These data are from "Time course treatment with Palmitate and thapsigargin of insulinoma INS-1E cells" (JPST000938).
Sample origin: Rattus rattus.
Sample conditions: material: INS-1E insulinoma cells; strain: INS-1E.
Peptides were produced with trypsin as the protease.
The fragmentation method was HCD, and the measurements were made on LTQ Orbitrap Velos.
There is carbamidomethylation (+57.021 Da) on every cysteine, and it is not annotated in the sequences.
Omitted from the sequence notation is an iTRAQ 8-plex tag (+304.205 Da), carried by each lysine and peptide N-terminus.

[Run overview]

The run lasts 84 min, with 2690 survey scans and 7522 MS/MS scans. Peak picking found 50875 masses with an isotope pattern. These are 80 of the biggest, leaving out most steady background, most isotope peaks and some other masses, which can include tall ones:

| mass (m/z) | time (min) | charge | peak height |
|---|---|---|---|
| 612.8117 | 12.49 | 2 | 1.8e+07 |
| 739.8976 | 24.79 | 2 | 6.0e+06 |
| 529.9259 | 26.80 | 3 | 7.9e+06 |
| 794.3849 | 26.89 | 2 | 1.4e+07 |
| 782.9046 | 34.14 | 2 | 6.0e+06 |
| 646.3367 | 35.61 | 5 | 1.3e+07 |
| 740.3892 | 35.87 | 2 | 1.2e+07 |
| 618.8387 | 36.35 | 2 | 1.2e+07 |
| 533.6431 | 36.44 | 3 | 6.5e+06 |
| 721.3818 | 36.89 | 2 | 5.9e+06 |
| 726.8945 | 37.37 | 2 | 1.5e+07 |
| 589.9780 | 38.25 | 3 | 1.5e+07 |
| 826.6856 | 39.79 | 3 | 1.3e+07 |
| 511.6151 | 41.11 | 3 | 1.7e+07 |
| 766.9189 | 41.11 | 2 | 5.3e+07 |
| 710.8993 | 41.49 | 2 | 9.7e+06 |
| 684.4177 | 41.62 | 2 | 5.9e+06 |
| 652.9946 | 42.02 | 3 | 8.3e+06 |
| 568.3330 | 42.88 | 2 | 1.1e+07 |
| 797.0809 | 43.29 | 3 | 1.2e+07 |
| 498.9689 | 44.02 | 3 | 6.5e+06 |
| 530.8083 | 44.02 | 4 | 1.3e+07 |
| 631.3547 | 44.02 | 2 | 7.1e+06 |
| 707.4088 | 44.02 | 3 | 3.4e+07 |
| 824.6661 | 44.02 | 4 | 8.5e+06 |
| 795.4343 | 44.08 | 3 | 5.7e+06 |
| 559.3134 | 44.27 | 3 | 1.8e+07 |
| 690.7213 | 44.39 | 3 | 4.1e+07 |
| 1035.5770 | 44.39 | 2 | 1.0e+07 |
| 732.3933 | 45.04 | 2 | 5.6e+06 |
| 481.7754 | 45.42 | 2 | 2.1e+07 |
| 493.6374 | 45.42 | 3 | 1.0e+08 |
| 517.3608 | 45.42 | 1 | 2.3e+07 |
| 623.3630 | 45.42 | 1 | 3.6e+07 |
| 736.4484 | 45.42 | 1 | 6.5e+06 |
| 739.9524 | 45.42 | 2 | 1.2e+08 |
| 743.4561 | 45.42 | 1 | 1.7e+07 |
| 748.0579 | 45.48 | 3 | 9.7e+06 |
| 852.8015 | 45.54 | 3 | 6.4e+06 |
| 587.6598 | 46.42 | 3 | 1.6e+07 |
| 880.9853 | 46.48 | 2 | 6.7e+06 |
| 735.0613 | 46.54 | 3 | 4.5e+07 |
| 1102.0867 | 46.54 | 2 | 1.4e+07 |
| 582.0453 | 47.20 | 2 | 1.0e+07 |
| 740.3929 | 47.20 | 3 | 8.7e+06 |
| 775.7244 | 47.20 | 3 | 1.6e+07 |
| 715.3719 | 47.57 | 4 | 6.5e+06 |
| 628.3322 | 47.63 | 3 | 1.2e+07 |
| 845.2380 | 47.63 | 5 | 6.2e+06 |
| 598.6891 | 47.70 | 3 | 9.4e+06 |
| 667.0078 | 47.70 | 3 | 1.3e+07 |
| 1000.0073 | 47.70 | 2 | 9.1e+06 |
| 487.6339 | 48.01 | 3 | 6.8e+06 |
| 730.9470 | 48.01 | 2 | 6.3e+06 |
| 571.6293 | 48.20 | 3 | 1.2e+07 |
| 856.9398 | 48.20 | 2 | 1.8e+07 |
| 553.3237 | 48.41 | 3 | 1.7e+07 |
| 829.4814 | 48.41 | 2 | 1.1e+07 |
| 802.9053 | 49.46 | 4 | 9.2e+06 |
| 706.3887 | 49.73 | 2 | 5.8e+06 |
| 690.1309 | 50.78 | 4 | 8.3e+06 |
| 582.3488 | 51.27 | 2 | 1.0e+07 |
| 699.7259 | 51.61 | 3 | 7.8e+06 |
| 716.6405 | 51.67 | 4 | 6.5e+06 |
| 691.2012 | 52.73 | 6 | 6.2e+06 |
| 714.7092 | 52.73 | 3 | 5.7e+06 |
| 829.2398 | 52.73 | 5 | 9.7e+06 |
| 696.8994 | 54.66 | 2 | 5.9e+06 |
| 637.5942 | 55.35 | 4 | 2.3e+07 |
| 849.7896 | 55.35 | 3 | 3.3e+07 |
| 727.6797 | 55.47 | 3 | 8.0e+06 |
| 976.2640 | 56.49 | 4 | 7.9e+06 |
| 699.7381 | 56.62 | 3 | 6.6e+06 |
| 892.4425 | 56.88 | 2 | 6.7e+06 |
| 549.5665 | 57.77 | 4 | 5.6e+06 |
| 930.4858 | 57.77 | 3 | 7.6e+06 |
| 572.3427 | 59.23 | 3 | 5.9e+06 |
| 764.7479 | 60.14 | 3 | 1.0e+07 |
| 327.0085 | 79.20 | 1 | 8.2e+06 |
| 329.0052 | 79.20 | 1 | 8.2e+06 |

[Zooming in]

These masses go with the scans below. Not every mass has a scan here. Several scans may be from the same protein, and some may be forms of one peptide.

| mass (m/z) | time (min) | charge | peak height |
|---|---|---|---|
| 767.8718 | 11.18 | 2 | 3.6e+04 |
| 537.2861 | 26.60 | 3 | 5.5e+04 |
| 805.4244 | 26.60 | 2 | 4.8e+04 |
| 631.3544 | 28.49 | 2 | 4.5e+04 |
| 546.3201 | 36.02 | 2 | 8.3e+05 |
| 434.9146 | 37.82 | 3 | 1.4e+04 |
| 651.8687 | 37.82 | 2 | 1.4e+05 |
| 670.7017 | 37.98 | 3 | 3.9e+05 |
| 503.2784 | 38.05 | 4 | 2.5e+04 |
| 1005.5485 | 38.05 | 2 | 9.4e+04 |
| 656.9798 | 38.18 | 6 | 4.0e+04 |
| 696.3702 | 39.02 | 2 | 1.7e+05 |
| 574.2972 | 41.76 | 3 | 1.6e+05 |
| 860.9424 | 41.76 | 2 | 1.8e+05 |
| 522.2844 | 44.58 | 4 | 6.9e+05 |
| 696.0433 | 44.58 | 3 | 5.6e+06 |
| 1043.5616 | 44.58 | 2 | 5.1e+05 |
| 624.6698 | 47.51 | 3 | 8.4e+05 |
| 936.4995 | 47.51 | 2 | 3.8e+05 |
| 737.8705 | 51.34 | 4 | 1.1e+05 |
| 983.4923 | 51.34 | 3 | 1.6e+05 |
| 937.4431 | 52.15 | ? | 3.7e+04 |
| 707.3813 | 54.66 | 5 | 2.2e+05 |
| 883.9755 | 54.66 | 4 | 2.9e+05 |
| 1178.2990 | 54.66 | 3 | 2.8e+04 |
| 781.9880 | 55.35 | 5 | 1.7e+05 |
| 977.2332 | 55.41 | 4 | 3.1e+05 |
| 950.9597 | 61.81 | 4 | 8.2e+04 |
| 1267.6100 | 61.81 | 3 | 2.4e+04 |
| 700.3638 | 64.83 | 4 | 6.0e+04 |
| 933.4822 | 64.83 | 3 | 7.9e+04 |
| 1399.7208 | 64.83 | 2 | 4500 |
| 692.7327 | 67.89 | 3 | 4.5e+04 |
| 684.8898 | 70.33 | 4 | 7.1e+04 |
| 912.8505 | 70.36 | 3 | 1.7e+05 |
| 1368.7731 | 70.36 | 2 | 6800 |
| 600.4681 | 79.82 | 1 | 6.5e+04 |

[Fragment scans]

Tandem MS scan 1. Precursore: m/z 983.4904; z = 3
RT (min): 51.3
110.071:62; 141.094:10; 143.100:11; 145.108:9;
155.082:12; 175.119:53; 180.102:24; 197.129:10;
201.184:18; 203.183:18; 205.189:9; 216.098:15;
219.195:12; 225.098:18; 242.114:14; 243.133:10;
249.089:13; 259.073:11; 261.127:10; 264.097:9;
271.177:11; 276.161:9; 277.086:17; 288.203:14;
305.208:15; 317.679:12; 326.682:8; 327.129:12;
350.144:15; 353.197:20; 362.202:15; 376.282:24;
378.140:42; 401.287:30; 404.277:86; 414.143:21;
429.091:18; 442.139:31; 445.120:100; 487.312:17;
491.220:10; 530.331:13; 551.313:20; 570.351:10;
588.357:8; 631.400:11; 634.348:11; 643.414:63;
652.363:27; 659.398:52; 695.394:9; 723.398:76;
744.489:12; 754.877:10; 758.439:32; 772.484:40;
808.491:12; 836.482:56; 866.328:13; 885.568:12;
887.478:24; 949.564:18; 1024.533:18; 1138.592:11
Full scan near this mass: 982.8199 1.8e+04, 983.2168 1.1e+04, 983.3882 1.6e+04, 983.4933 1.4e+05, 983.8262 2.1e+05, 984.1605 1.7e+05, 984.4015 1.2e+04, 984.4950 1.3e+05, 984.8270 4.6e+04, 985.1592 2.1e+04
Peak labels:
y1 175.119
y2 288.203
y3 401.287
y4 530.331
y5 643.414
y6 758.439
y7 887.478
y8 1024.533
y9 1138.592
y13^2+ 754.877
b1 404.277
b2 551.313
b3 652.363
b4 723.398
b5 836.482
b6 949.564
y2-NH3 271.177
b2-CH4SO 487.312
b3-CH4SO 588.357
b3-H2O 634.348
b4-CH4SO 659.398
b5-CH4SO 772.484
b6-CH4SO 885.568
a1 376.282
a5 808.491
internal-PG 155.082
internal-NT 216.098
internal-PGS 242.114
internal-IE 243.133
internal-M[Oxidation]T 249.089
internal-M[Oxidation]E-H2O 259.073
internal-LM[Oxidation] 261.127
internal-M[Oxidation]E 277.086
H immonium 110.071
intact tag 305.208
Leading candidate: VM[Oxidation]TAILM[Oxidation]ENTPGSENHEDIELLR
Match confidence: firm
Lower-ranked matches: none close
From: TOM1-like protein 1 (Tom1l1, F1LM81, Rattus norvegicus)

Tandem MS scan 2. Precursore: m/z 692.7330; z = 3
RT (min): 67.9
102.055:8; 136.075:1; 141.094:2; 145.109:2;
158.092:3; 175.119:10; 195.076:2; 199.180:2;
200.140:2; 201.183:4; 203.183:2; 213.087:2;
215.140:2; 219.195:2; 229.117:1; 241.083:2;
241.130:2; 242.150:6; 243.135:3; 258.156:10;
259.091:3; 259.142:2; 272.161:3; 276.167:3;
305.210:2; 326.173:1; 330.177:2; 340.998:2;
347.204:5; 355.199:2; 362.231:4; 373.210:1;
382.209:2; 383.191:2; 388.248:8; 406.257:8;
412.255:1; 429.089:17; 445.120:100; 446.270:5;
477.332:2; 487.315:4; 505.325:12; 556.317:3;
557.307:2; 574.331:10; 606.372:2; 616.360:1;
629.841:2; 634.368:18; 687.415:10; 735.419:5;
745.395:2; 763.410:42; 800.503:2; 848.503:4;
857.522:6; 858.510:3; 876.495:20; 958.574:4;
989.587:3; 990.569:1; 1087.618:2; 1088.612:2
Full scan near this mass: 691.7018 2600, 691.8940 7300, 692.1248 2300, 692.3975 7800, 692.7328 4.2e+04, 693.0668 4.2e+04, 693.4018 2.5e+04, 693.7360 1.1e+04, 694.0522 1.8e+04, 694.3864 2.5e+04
Peak labels:
y1 175.119
y2 276.167
y3 347.204
y4 446.270
y5 574.331
y6 687.415
y7 800.503
y8 857.522
y9 958.574
y10 1087.618
b1 406.257
b2 505.325
b3 634.368
b4 763.410
b5 876.495
b6 989.587
y1-NH3 158.092
y2-H2O 258.156
y2-NH3 259.142
y3-NH3 330.177
y5-H2O 556.317
y5-NH3 557.307
b2-H2O 487.315
b3-H2O 616.360
b4-H2O 745.395
b5-H2O 858.510
a2 477.332
a3 606.372
a4 735.419
a5 848.503
internal-EL-CO 215.140
internal-VE 229.117
internal-EE-H2O 241.083
internal-IQ 242.150
internal-EL 243.135
internal-EE 259.091
internal-TGL 272.161
internal-GLIQ 412.255
E immonium 102.055
intact tag 305.210
y10 iso1 1088.612
Leading candidate: TVEELLETGLIQVATR
Match confidence: firm
Lower-ranked matches: none close
From: Kinectin 1 (Ktn1, A0A8I6A4W2, Rattus norvegicus)

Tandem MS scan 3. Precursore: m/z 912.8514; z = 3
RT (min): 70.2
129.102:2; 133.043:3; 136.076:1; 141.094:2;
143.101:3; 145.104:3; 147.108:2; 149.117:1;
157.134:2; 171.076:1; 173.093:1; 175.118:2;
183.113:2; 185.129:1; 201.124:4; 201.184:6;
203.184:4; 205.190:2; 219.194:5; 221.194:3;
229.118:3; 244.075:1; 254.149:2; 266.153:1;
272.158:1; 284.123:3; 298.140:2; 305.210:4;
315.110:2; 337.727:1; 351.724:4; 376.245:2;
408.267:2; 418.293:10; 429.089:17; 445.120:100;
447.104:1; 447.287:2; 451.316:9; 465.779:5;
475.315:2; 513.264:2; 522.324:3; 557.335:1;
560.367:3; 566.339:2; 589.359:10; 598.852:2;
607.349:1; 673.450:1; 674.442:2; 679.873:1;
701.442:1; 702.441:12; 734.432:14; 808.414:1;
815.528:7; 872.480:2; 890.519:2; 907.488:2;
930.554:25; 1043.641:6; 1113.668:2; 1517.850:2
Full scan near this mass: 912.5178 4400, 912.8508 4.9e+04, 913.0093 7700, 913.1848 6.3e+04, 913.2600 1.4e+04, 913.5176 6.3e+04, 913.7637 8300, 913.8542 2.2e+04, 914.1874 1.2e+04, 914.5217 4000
Peak labels:
y1 451.316
y2 566.339
y4 734.432
y6 890.519
b1 418.293
b2 475.315
b3 589.359
b4 702.441
b5 815.528
b6 930.554
b7 1043.641
a4 674.442
internal-GVP 254.149
internal-ALS 272.158
internal-PAD 284.123
C(cam) immonium 133.043
intact tag 305.210
Leading candidate: IGNILDLCTALSALSGVPADK
Match confidence: firm
Lower-ranked matches: none close
From: Ubiquitin carboxyl-terminal hydrolase 15 (Usp15, Q9R085, Rattus norvegicus)

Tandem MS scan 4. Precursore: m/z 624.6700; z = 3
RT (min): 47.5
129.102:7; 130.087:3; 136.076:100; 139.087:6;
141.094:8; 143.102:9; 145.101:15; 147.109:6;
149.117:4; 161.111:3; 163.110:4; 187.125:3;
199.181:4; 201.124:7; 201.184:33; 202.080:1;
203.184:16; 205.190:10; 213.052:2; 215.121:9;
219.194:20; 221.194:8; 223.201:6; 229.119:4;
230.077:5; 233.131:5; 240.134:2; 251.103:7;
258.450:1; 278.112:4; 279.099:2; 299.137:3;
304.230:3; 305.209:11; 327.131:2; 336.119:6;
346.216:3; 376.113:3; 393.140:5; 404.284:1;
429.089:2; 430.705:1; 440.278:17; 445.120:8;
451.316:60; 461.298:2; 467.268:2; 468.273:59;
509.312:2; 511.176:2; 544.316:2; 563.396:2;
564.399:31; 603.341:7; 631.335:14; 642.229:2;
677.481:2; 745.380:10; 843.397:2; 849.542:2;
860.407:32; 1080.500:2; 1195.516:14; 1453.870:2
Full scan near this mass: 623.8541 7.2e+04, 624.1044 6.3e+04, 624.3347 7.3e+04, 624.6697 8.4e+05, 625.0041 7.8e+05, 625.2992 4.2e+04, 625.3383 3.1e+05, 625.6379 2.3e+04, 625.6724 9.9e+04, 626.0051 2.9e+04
Peak labels:
y1 451.316
y2 564.399
y3 677.481
y5 849.542
b1 468.273
b2 631.335
b3 745.380
b4 860.407
b6 1080.500
b7 1195.516
a1 440.278
a2 603.341
internal-DI-CO 201.124
internal-ND-CO 202.080
internal-DI 229.119
internal-ND 230.077
internal-DY-CO 251.103
internal-YN 278.112
internal-DY 279.099
internal-DYG 336.119
internal-YND 393.140
Y immonium 136.076
intact tag 305.209
Leading candidate: YYNDYGDIIK
Match confidence: firm
Lower-ranked matches: none close
From: Cohesin subunit SA (Stag2, A0A0G2K4D9, Rattus norvegicus)

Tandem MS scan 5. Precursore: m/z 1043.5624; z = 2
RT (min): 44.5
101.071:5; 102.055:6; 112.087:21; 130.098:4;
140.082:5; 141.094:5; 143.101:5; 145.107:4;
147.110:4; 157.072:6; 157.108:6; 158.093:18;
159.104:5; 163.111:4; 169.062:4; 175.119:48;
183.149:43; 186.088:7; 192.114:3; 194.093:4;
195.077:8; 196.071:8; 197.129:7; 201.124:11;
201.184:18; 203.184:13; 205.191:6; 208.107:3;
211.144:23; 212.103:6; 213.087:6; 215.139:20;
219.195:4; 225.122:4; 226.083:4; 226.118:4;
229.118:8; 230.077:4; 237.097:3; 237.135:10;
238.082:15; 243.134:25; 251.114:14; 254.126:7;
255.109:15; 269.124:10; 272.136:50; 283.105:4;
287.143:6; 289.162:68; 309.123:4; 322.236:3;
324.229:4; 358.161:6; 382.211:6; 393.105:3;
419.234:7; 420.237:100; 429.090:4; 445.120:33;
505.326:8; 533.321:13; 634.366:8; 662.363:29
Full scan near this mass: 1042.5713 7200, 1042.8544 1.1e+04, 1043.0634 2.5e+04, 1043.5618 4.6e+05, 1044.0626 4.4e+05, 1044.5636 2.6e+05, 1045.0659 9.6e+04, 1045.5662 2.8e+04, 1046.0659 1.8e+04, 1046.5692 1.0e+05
Peak labels:
y1 175.119
y2 289.162
b1 420.237
b2 533.321
b3 662.363
y1-H2O 157.108
y1-NH3 158.093
y2-NH3 272.136
a2 505.326
a3 634.366
internal-PI-CO 183.149
internal-GQ 186.088
internal-PI 211.144
internal-LE-CO 215.139
internal-LE-H2O 225.122
internal-ND 230.077
internal-LE 243.134
internal-PIL 324.229
Q immonium 101.071
E immonium 102.055
R-NH3 immonium 112.087
Leading candidate: DLEIERPILGQNDNR
Match confidence: good
Lower-ranked matches: none close
From: Protein NDRG3 (Ndrg3, Q6AYR2, Rattus norvegicus)

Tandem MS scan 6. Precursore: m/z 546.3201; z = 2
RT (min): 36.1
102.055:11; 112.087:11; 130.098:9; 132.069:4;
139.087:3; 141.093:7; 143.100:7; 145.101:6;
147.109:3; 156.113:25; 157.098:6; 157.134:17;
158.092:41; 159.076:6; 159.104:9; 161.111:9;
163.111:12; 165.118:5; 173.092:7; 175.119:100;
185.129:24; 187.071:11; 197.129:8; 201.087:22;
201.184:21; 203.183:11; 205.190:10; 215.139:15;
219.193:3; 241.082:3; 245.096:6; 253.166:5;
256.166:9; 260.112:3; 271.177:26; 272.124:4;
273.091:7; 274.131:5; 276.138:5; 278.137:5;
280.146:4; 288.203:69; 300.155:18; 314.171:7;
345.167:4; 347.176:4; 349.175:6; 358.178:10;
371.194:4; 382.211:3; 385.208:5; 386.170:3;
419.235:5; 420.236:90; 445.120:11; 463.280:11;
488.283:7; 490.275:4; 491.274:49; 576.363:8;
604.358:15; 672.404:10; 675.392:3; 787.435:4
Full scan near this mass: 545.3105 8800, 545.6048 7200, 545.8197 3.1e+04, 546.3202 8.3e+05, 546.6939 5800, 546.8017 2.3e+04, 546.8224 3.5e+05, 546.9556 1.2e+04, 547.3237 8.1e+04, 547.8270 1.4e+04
Peak labels:
y1 175.119
y2 288.203
y4 488.283
y6 672.404
b1 420.236
b2 491.274
b3 604.358
b4 675.392
y1-NH3 158.092
y2-NH3 271.177
a2 463.280
a3 576.363
internal-AI-CO 157.134
internal-AE-CO 173.092
internal-AI 185.129
internal-AE 201.087
internal-AIA 256.166
internal-IAE 314.171
internal-AIAE 385.208
E immonium 102.055
R-NH3 immonium 112.087
Leading candidate: DAIAEIR
Match confidence: firm
Lower-ranked matches: none close
From: Cohesin subunit SA (Stag2, A0A0G2K4D9, Rattus norvegicus)

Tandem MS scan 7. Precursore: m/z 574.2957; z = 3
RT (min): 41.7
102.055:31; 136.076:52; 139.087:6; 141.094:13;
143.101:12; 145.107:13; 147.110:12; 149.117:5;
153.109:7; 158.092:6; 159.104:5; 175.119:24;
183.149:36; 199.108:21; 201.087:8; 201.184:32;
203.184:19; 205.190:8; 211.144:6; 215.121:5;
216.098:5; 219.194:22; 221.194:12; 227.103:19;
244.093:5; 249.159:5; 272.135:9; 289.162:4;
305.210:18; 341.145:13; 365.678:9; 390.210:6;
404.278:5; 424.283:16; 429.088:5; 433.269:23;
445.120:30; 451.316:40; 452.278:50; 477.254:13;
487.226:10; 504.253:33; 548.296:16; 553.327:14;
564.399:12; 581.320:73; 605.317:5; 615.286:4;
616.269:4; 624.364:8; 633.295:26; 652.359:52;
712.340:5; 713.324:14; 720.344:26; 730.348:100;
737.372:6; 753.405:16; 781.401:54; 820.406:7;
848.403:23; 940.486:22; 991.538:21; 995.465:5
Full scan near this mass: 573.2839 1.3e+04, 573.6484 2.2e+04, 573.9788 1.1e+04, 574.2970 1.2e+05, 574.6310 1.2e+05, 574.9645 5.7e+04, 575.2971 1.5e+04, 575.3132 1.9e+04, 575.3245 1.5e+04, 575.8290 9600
Peak labels:
y1 175.119
y2 289.162
y3 390.210
y4 504.253
y5 633.295
y6 730.348
y6^2+ 365.678
y8 940.486
b1 452.278
b2 581.320
b3 652.359
b4 781.401
b6 991.538
y1-NH3 158.092
y2-NH3 272.135
y4-NH3 487.226
y5-H2O 615.286
y5-NH3 616.269
y6-H2O 712.340
y6-NH3 713.324
a1 424.283
a2 553.327
a3 624.364
a4 753.405
internal-PL-CO 183.149
internal-EP-CO 199.108
internal-EA 201.087
internal-PL 211.144
internal-NT 216.098
internal-EP 227.103
internal-EN 244.093
internal-PEN 341.145
E immonium 102.055
intact tag 305.210
Leading candidate: FEAEPLPENTNR
Match confidence: firm
Lower-ranked matches: none close
From: Phosphatidylinositol 4-kinase type 2-alpha (Pi4k2a, Q99M64, Rattus norvegicus)

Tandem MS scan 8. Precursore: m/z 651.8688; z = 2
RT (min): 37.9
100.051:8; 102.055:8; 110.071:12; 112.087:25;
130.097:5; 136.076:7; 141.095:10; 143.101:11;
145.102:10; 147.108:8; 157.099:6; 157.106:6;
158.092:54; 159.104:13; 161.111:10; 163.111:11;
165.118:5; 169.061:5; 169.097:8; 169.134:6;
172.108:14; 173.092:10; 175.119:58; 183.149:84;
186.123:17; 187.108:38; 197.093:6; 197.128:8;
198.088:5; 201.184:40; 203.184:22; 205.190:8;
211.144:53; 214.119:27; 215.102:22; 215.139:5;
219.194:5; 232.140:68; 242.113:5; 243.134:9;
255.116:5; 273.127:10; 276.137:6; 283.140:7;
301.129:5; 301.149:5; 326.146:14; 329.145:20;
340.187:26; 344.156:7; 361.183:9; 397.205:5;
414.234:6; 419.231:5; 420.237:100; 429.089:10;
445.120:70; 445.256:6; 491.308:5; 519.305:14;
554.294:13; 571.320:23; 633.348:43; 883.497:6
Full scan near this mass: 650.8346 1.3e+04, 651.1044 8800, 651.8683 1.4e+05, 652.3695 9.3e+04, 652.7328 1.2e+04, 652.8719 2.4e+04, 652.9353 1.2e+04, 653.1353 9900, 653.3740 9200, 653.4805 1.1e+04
Peak labels:
y1 175.119
y2 232.140
y3 361.183
y5 571.320
y8 883.497
b1 420.237
b2 519.305
b3 633.348
y1-H2O 157.106
y1-NH3 158.092
y3-NH3 344.156
y5-NH3 554.294
a2 491.308
internal-PLE 340.187
internal-PLEG 397.205
E immonium 102.055
R-NH3 immonium 112.087
Leading candidate: DVNVPLEGR
Match confidence: firm
Lower-ranked matches: none close
From: DLG associated protein 5 (Dlgap5, F7F1S0, Rattus norvegicus)

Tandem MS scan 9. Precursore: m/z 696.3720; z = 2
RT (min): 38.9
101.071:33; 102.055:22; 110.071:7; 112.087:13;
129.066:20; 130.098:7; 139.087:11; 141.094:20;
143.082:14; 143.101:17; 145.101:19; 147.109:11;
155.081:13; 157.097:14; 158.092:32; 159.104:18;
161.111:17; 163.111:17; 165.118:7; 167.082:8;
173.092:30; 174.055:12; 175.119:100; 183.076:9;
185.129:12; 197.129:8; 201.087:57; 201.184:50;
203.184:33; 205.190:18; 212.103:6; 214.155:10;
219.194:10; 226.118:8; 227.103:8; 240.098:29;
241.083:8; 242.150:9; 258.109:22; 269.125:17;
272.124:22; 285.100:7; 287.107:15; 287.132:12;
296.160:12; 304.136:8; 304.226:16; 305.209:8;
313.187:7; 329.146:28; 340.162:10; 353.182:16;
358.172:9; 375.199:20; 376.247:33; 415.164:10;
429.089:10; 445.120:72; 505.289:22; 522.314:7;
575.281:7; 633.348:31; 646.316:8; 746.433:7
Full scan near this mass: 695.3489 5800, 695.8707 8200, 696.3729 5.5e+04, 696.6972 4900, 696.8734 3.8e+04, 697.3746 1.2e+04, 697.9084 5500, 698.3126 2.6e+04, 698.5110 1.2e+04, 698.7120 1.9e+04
Peak labels:
y1 175.119
y3 375.199
y5 575.281
y6 646.316
b1 376.247
b2 505.289
b3 633.348
b4 746.433
y1-NH3 158.092
y2-NH3 287.132
y3-NH3 358.172
internal-AAE 272.124
internal-QLA 313.187
Q immonium 101.071
E immonium 102.055
R-NH3 immonium 112.087
intact tag 305.209
Leading candidate: AEQLAAEAER
Match confidence: firm
Lower-ranked matches: none close
From: Pre-mRNA-splicing factor SYF1 (Xab2, Q99PK0, Rattus norvegicus)

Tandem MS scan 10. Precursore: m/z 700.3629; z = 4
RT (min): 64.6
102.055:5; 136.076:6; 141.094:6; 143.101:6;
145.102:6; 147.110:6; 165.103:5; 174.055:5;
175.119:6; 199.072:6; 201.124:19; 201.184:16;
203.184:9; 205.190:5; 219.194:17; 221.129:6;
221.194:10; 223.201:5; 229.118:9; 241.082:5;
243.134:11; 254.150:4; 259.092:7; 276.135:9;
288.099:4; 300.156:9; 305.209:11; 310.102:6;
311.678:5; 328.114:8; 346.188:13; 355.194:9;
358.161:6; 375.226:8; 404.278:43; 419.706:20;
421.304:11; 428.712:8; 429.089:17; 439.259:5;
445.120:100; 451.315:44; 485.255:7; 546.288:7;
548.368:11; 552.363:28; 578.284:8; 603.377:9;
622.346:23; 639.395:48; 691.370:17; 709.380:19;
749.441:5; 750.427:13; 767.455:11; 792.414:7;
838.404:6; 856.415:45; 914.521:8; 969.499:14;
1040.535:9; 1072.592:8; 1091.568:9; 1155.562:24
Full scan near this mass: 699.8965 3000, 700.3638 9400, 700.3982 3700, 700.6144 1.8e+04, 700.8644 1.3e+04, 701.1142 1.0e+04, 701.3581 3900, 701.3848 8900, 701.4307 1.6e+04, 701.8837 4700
Peak labels:
y1 451.315
y2 552.363
y3 639.395
y4 767.455
y5 914.521
y7 1072.592
b1 404.278
b2 622.346
b3 709.380
b4 856.415
b5 969.499
b6 1040.535
b7 1155.562
y4-H2O 749.441
y4-NH3 750.427
y4-H2O^2+ 375.226
b3-H2O 691.370
b4-CH4SO 792.414
b4-H2O 838.404
b7-CH4SO 1091.568
internal-SL 201.124
internal-DL 229.118
internal-EE-H2O 241.082
internal-LE 243.134
internal-EE 259.092
internal-FQ 276.135
internal-LAD 300.156
internal-DLE 358.161
E immonium 102.055
intact tag 305.209
Leading candidate: VW[Dioxidation]SM[Oxidation]LADLEESLGTFQSTK
Match confidence: good
Lower-ranked matches: none close
From: Pre-mRNA-splicing factor SYF1 (Xab2, Q99PK0, Rattus norvegicus)

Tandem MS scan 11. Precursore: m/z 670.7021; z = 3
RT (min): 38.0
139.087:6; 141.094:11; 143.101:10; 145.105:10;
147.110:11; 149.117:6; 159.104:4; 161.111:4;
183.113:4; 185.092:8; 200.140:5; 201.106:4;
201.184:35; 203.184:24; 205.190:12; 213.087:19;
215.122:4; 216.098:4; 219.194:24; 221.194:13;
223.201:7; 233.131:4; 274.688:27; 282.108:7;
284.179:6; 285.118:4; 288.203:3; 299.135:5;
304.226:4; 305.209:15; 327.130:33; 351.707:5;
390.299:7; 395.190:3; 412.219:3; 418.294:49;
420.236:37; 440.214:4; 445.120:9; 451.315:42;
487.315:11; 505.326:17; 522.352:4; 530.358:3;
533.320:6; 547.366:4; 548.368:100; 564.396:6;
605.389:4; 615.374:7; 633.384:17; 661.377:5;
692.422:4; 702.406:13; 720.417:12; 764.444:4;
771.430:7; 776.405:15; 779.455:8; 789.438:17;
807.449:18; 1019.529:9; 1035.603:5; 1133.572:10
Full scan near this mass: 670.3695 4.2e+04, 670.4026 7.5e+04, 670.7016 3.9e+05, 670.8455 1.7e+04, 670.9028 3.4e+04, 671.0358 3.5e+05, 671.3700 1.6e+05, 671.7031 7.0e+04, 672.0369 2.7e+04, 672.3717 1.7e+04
Peak labels:
y1 451.315
y2 548.368
y2^2+ 274.688
y4 764.444
b1 418.294
b2 505.326
b3 633.384
b4 720.417
b5 807.449
b7 1019.529
b8 1133.572
y2-H2O 530.358
b2-H2O 487.315
b3-H2O 615.374
b4-H2O 702.406
b5-H2O 789.438
a1 390.299
a3 605.389
a4 692.422
a5 779.455
internal-SP 185.092
internal-PD 213.087
internal-SQ 216.098
internal-PDN 327.130
internal-PDNI 440.214
intact tag 305.209
Leading candidate: LSQSSPDNITDPK
Match confidence: firm
Lower-ranked matches: none close
From: Calmodulin-regulated spectrin-associated protein 2 (Camsap2, D4AEC2, Rattus norvegicus)

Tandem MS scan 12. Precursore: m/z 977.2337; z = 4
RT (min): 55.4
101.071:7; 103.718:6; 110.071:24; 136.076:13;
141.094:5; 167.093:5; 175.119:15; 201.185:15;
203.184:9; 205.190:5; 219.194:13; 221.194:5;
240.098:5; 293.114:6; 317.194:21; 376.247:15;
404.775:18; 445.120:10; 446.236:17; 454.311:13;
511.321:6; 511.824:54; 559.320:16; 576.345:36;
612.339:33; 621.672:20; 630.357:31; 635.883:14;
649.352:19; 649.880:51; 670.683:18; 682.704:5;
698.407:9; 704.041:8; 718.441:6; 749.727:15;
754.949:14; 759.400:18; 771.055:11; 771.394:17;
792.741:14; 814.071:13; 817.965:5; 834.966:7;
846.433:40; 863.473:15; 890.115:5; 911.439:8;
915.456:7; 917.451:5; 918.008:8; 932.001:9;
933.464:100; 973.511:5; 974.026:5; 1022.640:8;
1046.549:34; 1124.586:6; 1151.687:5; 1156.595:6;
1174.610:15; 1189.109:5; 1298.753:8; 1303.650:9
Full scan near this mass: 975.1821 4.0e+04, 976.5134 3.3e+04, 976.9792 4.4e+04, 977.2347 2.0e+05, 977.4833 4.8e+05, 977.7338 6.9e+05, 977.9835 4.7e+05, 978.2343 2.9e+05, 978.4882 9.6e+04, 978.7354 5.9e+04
Peak labels:
y1 175.119
y3 317.194
y4 446.236
y5 559.320
y6 630.357
y7 759.400
y8 846.433
y9 933.464
y10 1046.549
y11 1174.610
y12 1303.650
b1 376.247
b2^2+ 404.775
b3^2+ 454.311
b4 1022.640
b4^2+ 511.824
b5 1151.687
b5^2+ 576.345
b6 1298.753
b6^2+ 649.880
b7^2+ 698.407
b8^2+ 754.949
b9^2+ 834.966
b10^2+ 863.473
b11^2+ 932.001
b11^3+ 621.672
b12^3+ 670.683
b15^3+ 771.055
b16^3+ 814.071
b18^3+ 911.439
y6-H2O 612.339
y9-H2O 915.456
y11-H2O 1156.595
internal-EY 293.114
Q immonium 101.071
H immonium 110.071
Y immonium 136.076
b15^3+ iso1 771.394
Leading candidate: AKVDEFPLCGHM[Oxidation]VSDEYEQLSSEALEAAR
Match confidence: firm
Lower-ranked matches: none close
From: Large ribosomal subunit protein uL16 (Rpl10, Q6PDV7, Rattus norvegicus)

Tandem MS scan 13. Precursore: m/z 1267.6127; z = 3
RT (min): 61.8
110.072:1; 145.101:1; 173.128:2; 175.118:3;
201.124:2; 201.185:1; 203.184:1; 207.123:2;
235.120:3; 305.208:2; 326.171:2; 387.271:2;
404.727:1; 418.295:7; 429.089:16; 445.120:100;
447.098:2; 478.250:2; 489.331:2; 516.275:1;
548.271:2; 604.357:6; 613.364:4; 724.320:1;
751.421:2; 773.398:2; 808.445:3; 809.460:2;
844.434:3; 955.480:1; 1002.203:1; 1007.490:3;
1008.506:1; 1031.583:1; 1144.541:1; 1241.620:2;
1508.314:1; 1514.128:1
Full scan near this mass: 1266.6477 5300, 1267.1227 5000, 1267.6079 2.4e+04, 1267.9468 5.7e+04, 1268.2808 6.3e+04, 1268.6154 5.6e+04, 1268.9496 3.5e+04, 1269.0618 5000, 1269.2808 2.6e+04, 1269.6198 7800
Peak labels:
y1 175.118
y3 387.271
y5 613.364
y6 773.398
y7 844.434
y8 1007.490
y9 1144.541
y10 1241.620
b1 418.295
b2 489.331
b3 604.357
b4 751.421
b5 808.445
b6 955.480
b7-H2O 1008.506
internal-PEV 326.171
H immonium 110.072
intact tag 305.208
b5 iso1 809.460
Leading candidate: IADFGM[Oxidation]ASLQVGDSLLETSCGSPHYACPEVIR
Match confidence: good
Lower-ranked matches: none close
From: Serine/threonine-protein kinase BRSK2 (Brsk2, D3ZML2, Rattus norvegicus)

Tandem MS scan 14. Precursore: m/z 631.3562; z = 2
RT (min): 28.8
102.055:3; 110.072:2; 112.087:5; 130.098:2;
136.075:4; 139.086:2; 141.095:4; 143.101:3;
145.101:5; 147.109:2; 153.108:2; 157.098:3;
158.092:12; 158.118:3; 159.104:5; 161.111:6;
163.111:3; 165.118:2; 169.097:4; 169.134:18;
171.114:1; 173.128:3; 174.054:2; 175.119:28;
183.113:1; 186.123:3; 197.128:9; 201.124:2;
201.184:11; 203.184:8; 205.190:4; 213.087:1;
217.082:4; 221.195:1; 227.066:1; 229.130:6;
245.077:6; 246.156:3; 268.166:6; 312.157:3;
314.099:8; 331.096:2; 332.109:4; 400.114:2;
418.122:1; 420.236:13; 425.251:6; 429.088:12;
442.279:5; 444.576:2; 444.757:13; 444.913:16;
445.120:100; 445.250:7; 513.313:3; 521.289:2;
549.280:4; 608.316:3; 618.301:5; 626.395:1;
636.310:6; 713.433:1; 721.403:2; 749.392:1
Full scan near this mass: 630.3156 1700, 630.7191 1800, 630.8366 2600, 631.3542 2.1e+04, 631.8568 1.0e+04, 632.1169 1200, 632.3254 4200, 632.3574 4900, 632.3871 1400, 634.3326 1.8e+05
Peak labels:
y1 175.119
y2 246.156
y4 442.279
y5 513.313
y6 626.395
y7 713.433
b1 420.236
b2 549.280
b3 636.310
b4 749.392
y1-NH3 158.092
y2-NH3 229.130
y4-NH3 425.251
b3-H2O 618.301
a2 521.289
a3 608.316
a4 721.403
internal-APV 268.166
E immonium 102.055
R-NH3 immonium 112.087
Leading candidate: DESLAPVAR
Match confidence: firm
Lower-ranked matches: none close
From: Similar to human chromosome 6 open reading frame 132 (C9h6orf132, A0A8I6A9H1, Rattus norvegicus)

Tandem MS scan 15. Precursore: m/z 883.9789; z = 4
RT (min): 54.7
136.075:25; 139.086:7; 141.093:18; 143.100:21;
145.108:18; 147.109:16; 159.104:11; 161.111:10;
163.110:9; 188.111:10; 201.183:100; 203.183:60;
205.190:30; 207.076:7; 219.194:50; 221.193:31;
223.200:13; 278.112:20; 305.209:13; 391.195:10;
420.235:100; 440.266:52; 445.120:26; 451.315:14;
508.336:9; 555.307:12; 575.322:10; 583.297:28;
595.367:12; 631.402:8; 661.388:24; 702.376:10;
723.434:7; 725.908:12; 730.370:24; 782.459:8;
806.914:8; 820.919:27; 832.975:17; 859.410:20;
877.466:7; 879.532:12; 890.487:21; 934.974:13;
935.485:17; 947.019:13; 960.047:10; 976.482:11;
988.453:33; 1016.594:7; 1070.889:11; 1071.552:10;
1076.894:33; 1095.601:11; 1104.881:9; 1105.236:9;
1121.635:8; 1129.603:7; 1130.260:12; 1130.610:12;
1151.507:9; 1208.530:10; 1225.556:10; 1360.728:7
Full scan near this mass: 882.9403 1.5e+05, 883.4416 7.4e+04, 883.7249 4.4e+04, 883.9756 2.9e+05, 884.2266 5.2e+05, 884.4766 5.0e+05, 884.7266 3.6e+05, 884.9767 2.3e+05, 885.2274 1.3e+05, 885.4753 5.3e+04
Peak labels:
y1 451.315
y2 508.336
y3 595.367
y4 723.434
y5 879.532
y5^2+ 440.266
y7 1095.601
y9^2+ 661.388
y10^2+ 725.908
y11^2+ 782.459
y12^2+ 832.975
y13^2+ 890.487
y14^2+ 947.019
b1 420.235
b2 583.297
b3 730.370
b4 859.410
b5 988.453
b6 1151.507
b7 1208.530
b8^2+ 820.919
b9^2+ 877.466
b10^2+ 934.974
b11-H2O^2+ 976.482
a2 555.307
a3 702.376
Y immonium 136.075
intact tag 305.209
b10^2+ iso1 935.485
Leading candidate: DYFEEYGKIDTIEIITDRQSGK
Match confidence: firm
Lower-ranked matches: none close
From: Heterogeneous nuclear ribonucleoproteins A2/B1 (Hnrnpa2b1, A7VJC2, Rattus norvegicus)

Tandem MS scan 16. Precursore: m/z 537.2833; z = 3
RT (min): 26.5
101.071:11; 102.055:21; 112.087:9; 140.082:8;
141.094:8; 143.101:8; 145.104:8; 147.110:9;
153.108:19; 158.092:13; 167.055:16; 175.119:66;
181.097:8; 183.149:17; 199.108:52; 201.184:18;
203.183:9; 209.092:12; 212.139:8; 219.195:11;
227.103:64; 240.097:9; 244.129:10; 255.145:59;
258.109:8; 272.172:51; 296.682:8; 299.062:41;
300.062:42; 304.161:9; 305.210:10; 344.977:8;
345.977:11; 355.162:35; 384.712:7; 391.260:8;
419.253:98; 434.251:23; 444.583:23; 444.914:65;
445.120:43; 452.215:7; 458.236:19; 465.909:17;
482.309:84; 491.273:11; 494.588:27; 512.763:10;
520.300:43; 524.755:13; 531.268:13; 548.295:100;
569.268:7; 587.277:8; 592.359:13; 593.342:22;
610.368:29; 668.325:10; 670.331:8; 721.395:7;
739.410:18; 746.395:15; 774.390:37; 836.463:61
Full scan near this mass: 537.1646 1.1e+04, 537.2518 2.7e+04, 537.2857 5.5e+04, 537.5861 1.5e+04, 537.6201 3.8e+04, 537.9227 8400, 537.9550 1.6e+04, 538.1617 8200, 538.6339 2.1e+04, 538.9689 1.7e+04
Peak labels:
y1 175.119
y2 272.172
y4 482.309
y5 610.368
y6 739.410
y7 836.463
b1 419.253
b2 548.295
b4 774.390
y1-NH3 158.092
y2-NH3 255.145
y5-NH3 593.342
y6-H2O 721.395
a1 391.260
a2 520.300
a4 746.395
internal-EP-CO 199.108
internal-EP-H2O 209.092
internal-EP 227.103
internal-EQ-H2O 240.097
internal-EQ 258.109
internal-PEQ 355.162
internal-PEQP 452.215
Q immonium 101.071
E immonium 102.055
R-NH3 immonium 112.087
intact tag 305.210
Leading candidate: NEPEPEQPIPR
Match confidence: good
Lower-ranked matches: none close
From: Serine/threonine-protein kinase BRSK2 (Brsk2, D3ZML2, Rattus norvegicus)

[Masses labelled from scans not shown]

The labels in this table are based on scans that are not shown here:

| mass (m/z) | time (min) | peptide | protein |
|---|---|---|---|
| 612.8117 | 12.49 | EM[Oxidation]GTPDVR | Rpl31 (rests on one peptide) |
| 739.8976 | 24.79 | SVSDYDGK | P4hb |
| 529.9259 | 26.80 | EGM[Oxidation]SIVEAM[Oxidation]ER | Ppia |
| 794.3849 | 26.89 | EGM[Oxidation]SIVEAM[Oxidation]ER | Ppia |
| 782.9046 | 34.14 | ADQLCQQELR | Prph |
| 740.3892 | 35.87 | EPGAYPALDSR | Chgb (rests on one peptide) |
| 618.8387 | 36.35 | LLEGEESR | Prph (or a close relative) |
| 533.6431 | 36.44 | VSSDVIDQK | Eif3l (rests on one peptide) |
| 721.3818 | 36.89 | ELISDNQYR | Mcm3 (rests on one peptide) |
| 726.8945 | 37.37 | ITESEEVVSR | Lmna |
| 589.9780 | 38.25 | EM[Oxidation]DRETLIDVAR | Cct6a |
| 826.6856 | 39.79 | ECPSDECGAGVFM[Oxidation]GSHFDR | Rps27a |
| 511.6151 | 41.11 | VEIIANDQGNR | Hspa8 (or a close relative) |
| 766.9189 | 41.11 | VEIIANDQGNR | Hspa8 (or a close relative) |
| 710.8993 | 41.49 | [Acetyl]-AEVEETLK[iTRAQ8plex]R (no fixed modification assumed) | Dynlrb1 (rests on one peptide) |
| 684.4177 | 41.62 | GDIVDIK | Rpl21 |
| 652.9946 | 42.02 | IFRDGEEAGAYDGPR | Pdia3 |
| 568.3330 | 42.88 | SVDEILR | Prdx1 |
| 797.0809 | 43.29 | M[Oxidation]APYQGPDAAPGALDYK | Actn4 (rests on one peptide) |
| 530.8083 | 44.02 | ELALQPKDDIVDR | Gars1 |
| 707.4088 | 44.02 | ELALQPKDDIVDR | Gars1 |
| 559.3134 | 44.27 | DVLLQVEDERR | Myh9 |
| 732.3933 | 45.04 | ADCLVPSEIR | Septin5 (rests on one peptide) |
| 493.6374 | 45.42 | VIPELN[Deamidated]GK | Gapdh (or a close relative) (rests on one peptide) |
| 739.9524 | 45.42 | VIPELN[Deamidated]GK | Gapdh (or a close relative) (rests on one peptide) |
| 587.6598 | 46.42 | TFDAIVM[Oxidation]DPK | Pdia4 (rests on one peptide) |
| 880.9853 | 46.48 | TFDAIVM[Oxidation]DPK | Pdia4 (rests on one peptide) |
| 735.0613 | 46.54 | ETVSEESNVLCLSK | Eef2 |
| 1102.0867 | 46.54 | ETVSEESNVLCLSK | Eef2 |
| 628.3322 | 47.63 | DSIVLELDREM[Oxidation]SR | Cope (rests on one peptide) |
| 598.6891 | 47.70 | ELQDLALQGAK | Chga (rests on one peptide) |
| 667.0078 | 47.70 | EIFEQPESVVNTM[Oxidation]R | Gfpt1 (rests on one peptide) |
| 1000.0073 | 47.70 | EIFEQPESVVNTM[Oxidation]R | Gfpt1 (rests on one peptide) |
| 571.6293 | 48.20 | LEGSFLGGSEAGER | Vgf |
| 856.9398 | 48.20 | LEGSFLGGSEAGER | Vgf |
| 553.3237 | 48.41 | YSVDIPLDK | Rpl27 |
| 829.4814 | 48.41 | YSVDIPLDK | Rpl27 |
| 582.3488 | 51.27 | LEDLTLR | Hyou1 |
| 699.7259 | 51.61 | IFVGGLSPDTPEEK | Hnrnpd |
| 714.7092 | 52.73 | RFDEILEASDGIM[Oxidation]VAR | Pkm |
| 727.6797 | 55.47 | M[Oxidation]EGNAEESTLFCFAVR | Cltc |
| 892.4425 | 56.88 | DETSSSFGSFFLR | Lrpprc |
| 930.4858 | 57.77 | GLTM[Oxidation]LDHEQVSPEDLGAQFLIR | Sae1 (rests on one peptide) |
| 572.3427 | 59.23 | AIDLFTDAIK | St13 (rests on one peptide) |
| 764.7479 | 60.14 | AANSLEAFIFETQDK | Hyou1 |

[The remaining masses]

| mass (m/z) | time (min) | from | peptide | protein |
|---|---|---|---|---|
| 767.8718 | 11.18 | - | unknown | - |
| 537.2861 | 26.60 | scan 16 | NEPEPEQPIPR | Brsk2 |
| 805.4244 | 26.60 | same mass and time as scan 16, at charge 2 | NEPEPEQPIPR | Brsk2 |
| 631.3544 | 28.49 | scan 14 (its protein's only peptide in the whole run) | DESLAPVAR | C9h6orf132 (rests on one peptide) |
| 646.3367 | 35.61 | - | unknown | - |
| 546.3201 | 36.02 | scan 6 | DAIAEIR | Stag2 |
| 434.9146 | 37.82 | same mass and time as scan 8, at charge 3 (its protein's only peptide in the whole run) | DVNVPLEGR | Dlgap5 (rests on one peptide) |
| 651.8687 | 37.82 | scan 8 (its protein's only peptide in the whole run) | DVNVPLEGR | Dlgap5 (rests on one peptide) |
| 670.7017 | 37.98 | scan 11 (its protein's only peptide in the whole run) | LSQSSPDNITDPK | Camsap2 (rests on one peptide) |
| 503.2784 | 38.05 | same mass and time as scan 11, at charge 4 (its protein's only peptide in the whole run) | LSQSSPDNITDPK | Camsap2 (rests on one peptide) |
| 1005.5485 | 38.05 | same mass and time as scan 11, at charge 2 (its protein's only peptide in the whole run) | LSQSSPDNITDPK | Camsap2 (rests on one peptide) |
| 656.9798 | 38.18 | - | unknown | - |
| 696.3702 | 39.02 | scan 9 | AEQLAAEAER | Xab2 |
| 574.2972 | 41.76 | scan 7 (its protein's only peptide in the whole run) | FEAEPLPENTNR | Pi4k2a (rests on one peptide) |
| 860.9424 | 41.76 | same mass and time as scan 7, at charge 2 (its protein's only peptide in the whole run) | FEAEPLPENTNR | Pi4k2a (rests on one peptide) |
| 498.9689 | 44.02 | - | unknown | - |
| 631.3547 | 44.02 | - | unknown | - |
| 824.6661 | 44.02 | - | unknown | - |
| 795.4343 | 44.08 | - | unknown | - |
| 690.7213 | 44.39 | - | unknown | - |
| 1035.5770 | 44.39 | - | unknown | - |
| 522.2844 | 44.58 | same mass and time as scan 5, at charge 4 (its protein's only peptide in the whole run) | DLEIERPILGQNDNR | Ndrg3 (rests on one peptide) |
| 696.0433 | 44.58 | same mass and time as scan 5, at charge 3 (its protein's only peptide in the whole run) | DLEIERPILGQNDNR | Ndrg3 (rests on one peptide) |
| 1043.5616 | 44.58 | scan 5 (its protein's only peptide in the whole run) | DLEIERPILGQNDNR | Ndrg3 (rests on one peptide) |
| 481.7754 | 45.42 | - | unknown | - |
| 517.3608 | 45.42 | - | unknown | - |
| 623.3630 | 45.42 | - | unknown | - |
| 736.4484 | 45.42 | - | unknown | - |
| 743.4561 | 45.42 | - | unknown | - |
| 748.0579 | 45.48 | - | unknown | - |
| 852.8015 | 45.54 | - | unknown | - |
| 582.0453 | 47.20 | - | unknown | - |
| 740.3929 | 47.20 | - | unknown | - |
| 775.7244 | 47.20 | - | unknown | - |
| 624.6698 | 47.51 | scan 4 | YYNDYGDIIK | Stag2 |
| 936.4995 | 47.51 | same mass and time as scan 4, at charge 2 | YYNDYGDIIK | Stag2 |
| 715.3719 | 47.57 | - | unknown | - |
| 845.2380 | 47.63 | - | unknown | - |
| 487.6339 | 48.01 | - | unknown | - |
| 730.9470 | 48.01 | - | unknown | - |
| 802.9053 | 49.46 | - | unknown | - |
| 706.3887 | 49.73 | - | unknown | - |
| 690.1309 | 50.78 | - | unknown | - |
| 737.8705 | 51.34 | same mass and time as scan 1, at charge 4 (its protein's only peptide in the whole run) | VM[Oxidation]TAILM[Oxidation]ENTPGSENHEDIELLR | Tom1l1 (rests on one peptide) |
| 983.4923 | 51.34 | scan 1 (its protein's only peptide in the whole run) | VM[Oxidation]TAILM[Oxidation]ENTPGSENHEDIELLR | Tom1l1 (rests on one peptide) |
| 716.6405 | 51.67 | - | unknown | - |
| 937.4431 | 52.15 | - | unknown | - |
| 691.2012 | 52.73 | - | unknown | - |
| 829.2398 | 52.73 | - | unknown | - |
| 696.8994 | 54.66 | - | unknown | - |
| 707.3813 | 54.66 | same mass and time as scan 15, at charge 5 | DYFEEYGKIDTIEIITDRQSGK | Hnrnpa2b1 |
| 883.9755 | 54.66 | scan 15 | DYFEEYGKIDTIEIITDRQSGK | Hnrnpa2b1 |
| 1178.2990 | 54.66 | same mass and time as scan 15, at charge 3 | DYFEEYGKIDTIEIITDRQSGK | Hnrnpa2b1 |
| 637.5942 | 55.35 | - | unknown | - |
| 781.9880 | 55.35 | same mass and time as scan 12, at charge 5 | AKVDEFPLCGHM[Oxidation]VSDEYEQLSSEALEAAR | Rpl10 |
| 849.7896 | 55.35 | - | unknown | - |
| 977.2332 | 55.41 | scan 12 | AKVDEFPLCGHM[Oxidation]VSDEYEQLSSEALEAAR | Rpl10 |
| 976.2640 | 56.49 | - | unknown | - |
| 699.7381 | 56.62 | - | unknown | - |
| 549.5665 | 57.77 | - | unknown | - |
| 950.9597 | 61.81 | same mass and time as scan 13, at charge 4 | IADFGM[Oxidation]ASLQVGDSLLETSCGSPHYACPEVIR | Brsk2 |
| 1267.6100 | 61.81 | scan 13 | IADFGM[Oxidation]ASLQVGDSLLETSCGSPHYACPEVIR | Brsk2 |
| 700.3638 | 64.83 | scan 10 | VW[Dioxidation]SM[Oxidation]LADLEESLGTFQSTK | Xab2 |
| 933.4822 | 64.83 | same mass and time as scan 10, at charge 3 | VW[Dioxidation]SM[Oxidation]LADLEESLGTFQSTK | Xab2 |
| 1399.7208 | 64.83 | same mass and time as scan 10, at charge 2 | VW[Dioxidation]SM[Oxidation]LADLEESLGTFQSTK | Xab2 |
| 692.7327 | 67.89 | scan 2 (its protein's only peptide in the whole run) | TVEELLETGLIQVATR | Ktn1 (rests on one peptide) |
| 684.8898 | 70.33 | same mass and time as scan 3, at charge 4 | IGNILDLCTALSALSGVPADK | Usp15 |
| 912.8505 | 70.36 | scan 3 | IGNILDLCTALSALSGVPADK | Usp15 |
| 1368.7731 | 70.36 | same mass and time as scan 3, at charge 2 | IGNILDLCTALSALSGVPADK | Usp15 |
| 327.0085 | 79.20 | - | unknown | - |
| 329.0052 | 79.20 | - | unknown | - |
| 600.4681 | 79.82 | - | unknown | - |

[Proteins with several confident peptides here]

- Scans 4 and 6: 2 peptides of Cohesin subunit SA (Stag2, A0A0G2K4D9, Rattus norvegicus). These scans cover residues 299-305 and 892-901 of its 1268 residues.
- Scans 9 and 10: 2 peptides of Pre-mRNA-splicing factor SYF1 (Xab2, Q99PK0, Rattus norvegicus). These scans cover residues 486-504 and 776-785 of its 855 residues.
- Scans 13 and 16: 2 peptides of Serine/threonine-protein kinase BRSK2 (Brsk2, D3ZML2, Rattus norvegicus). These scans cover residues 158-189 and 276-286 of its 735 residues.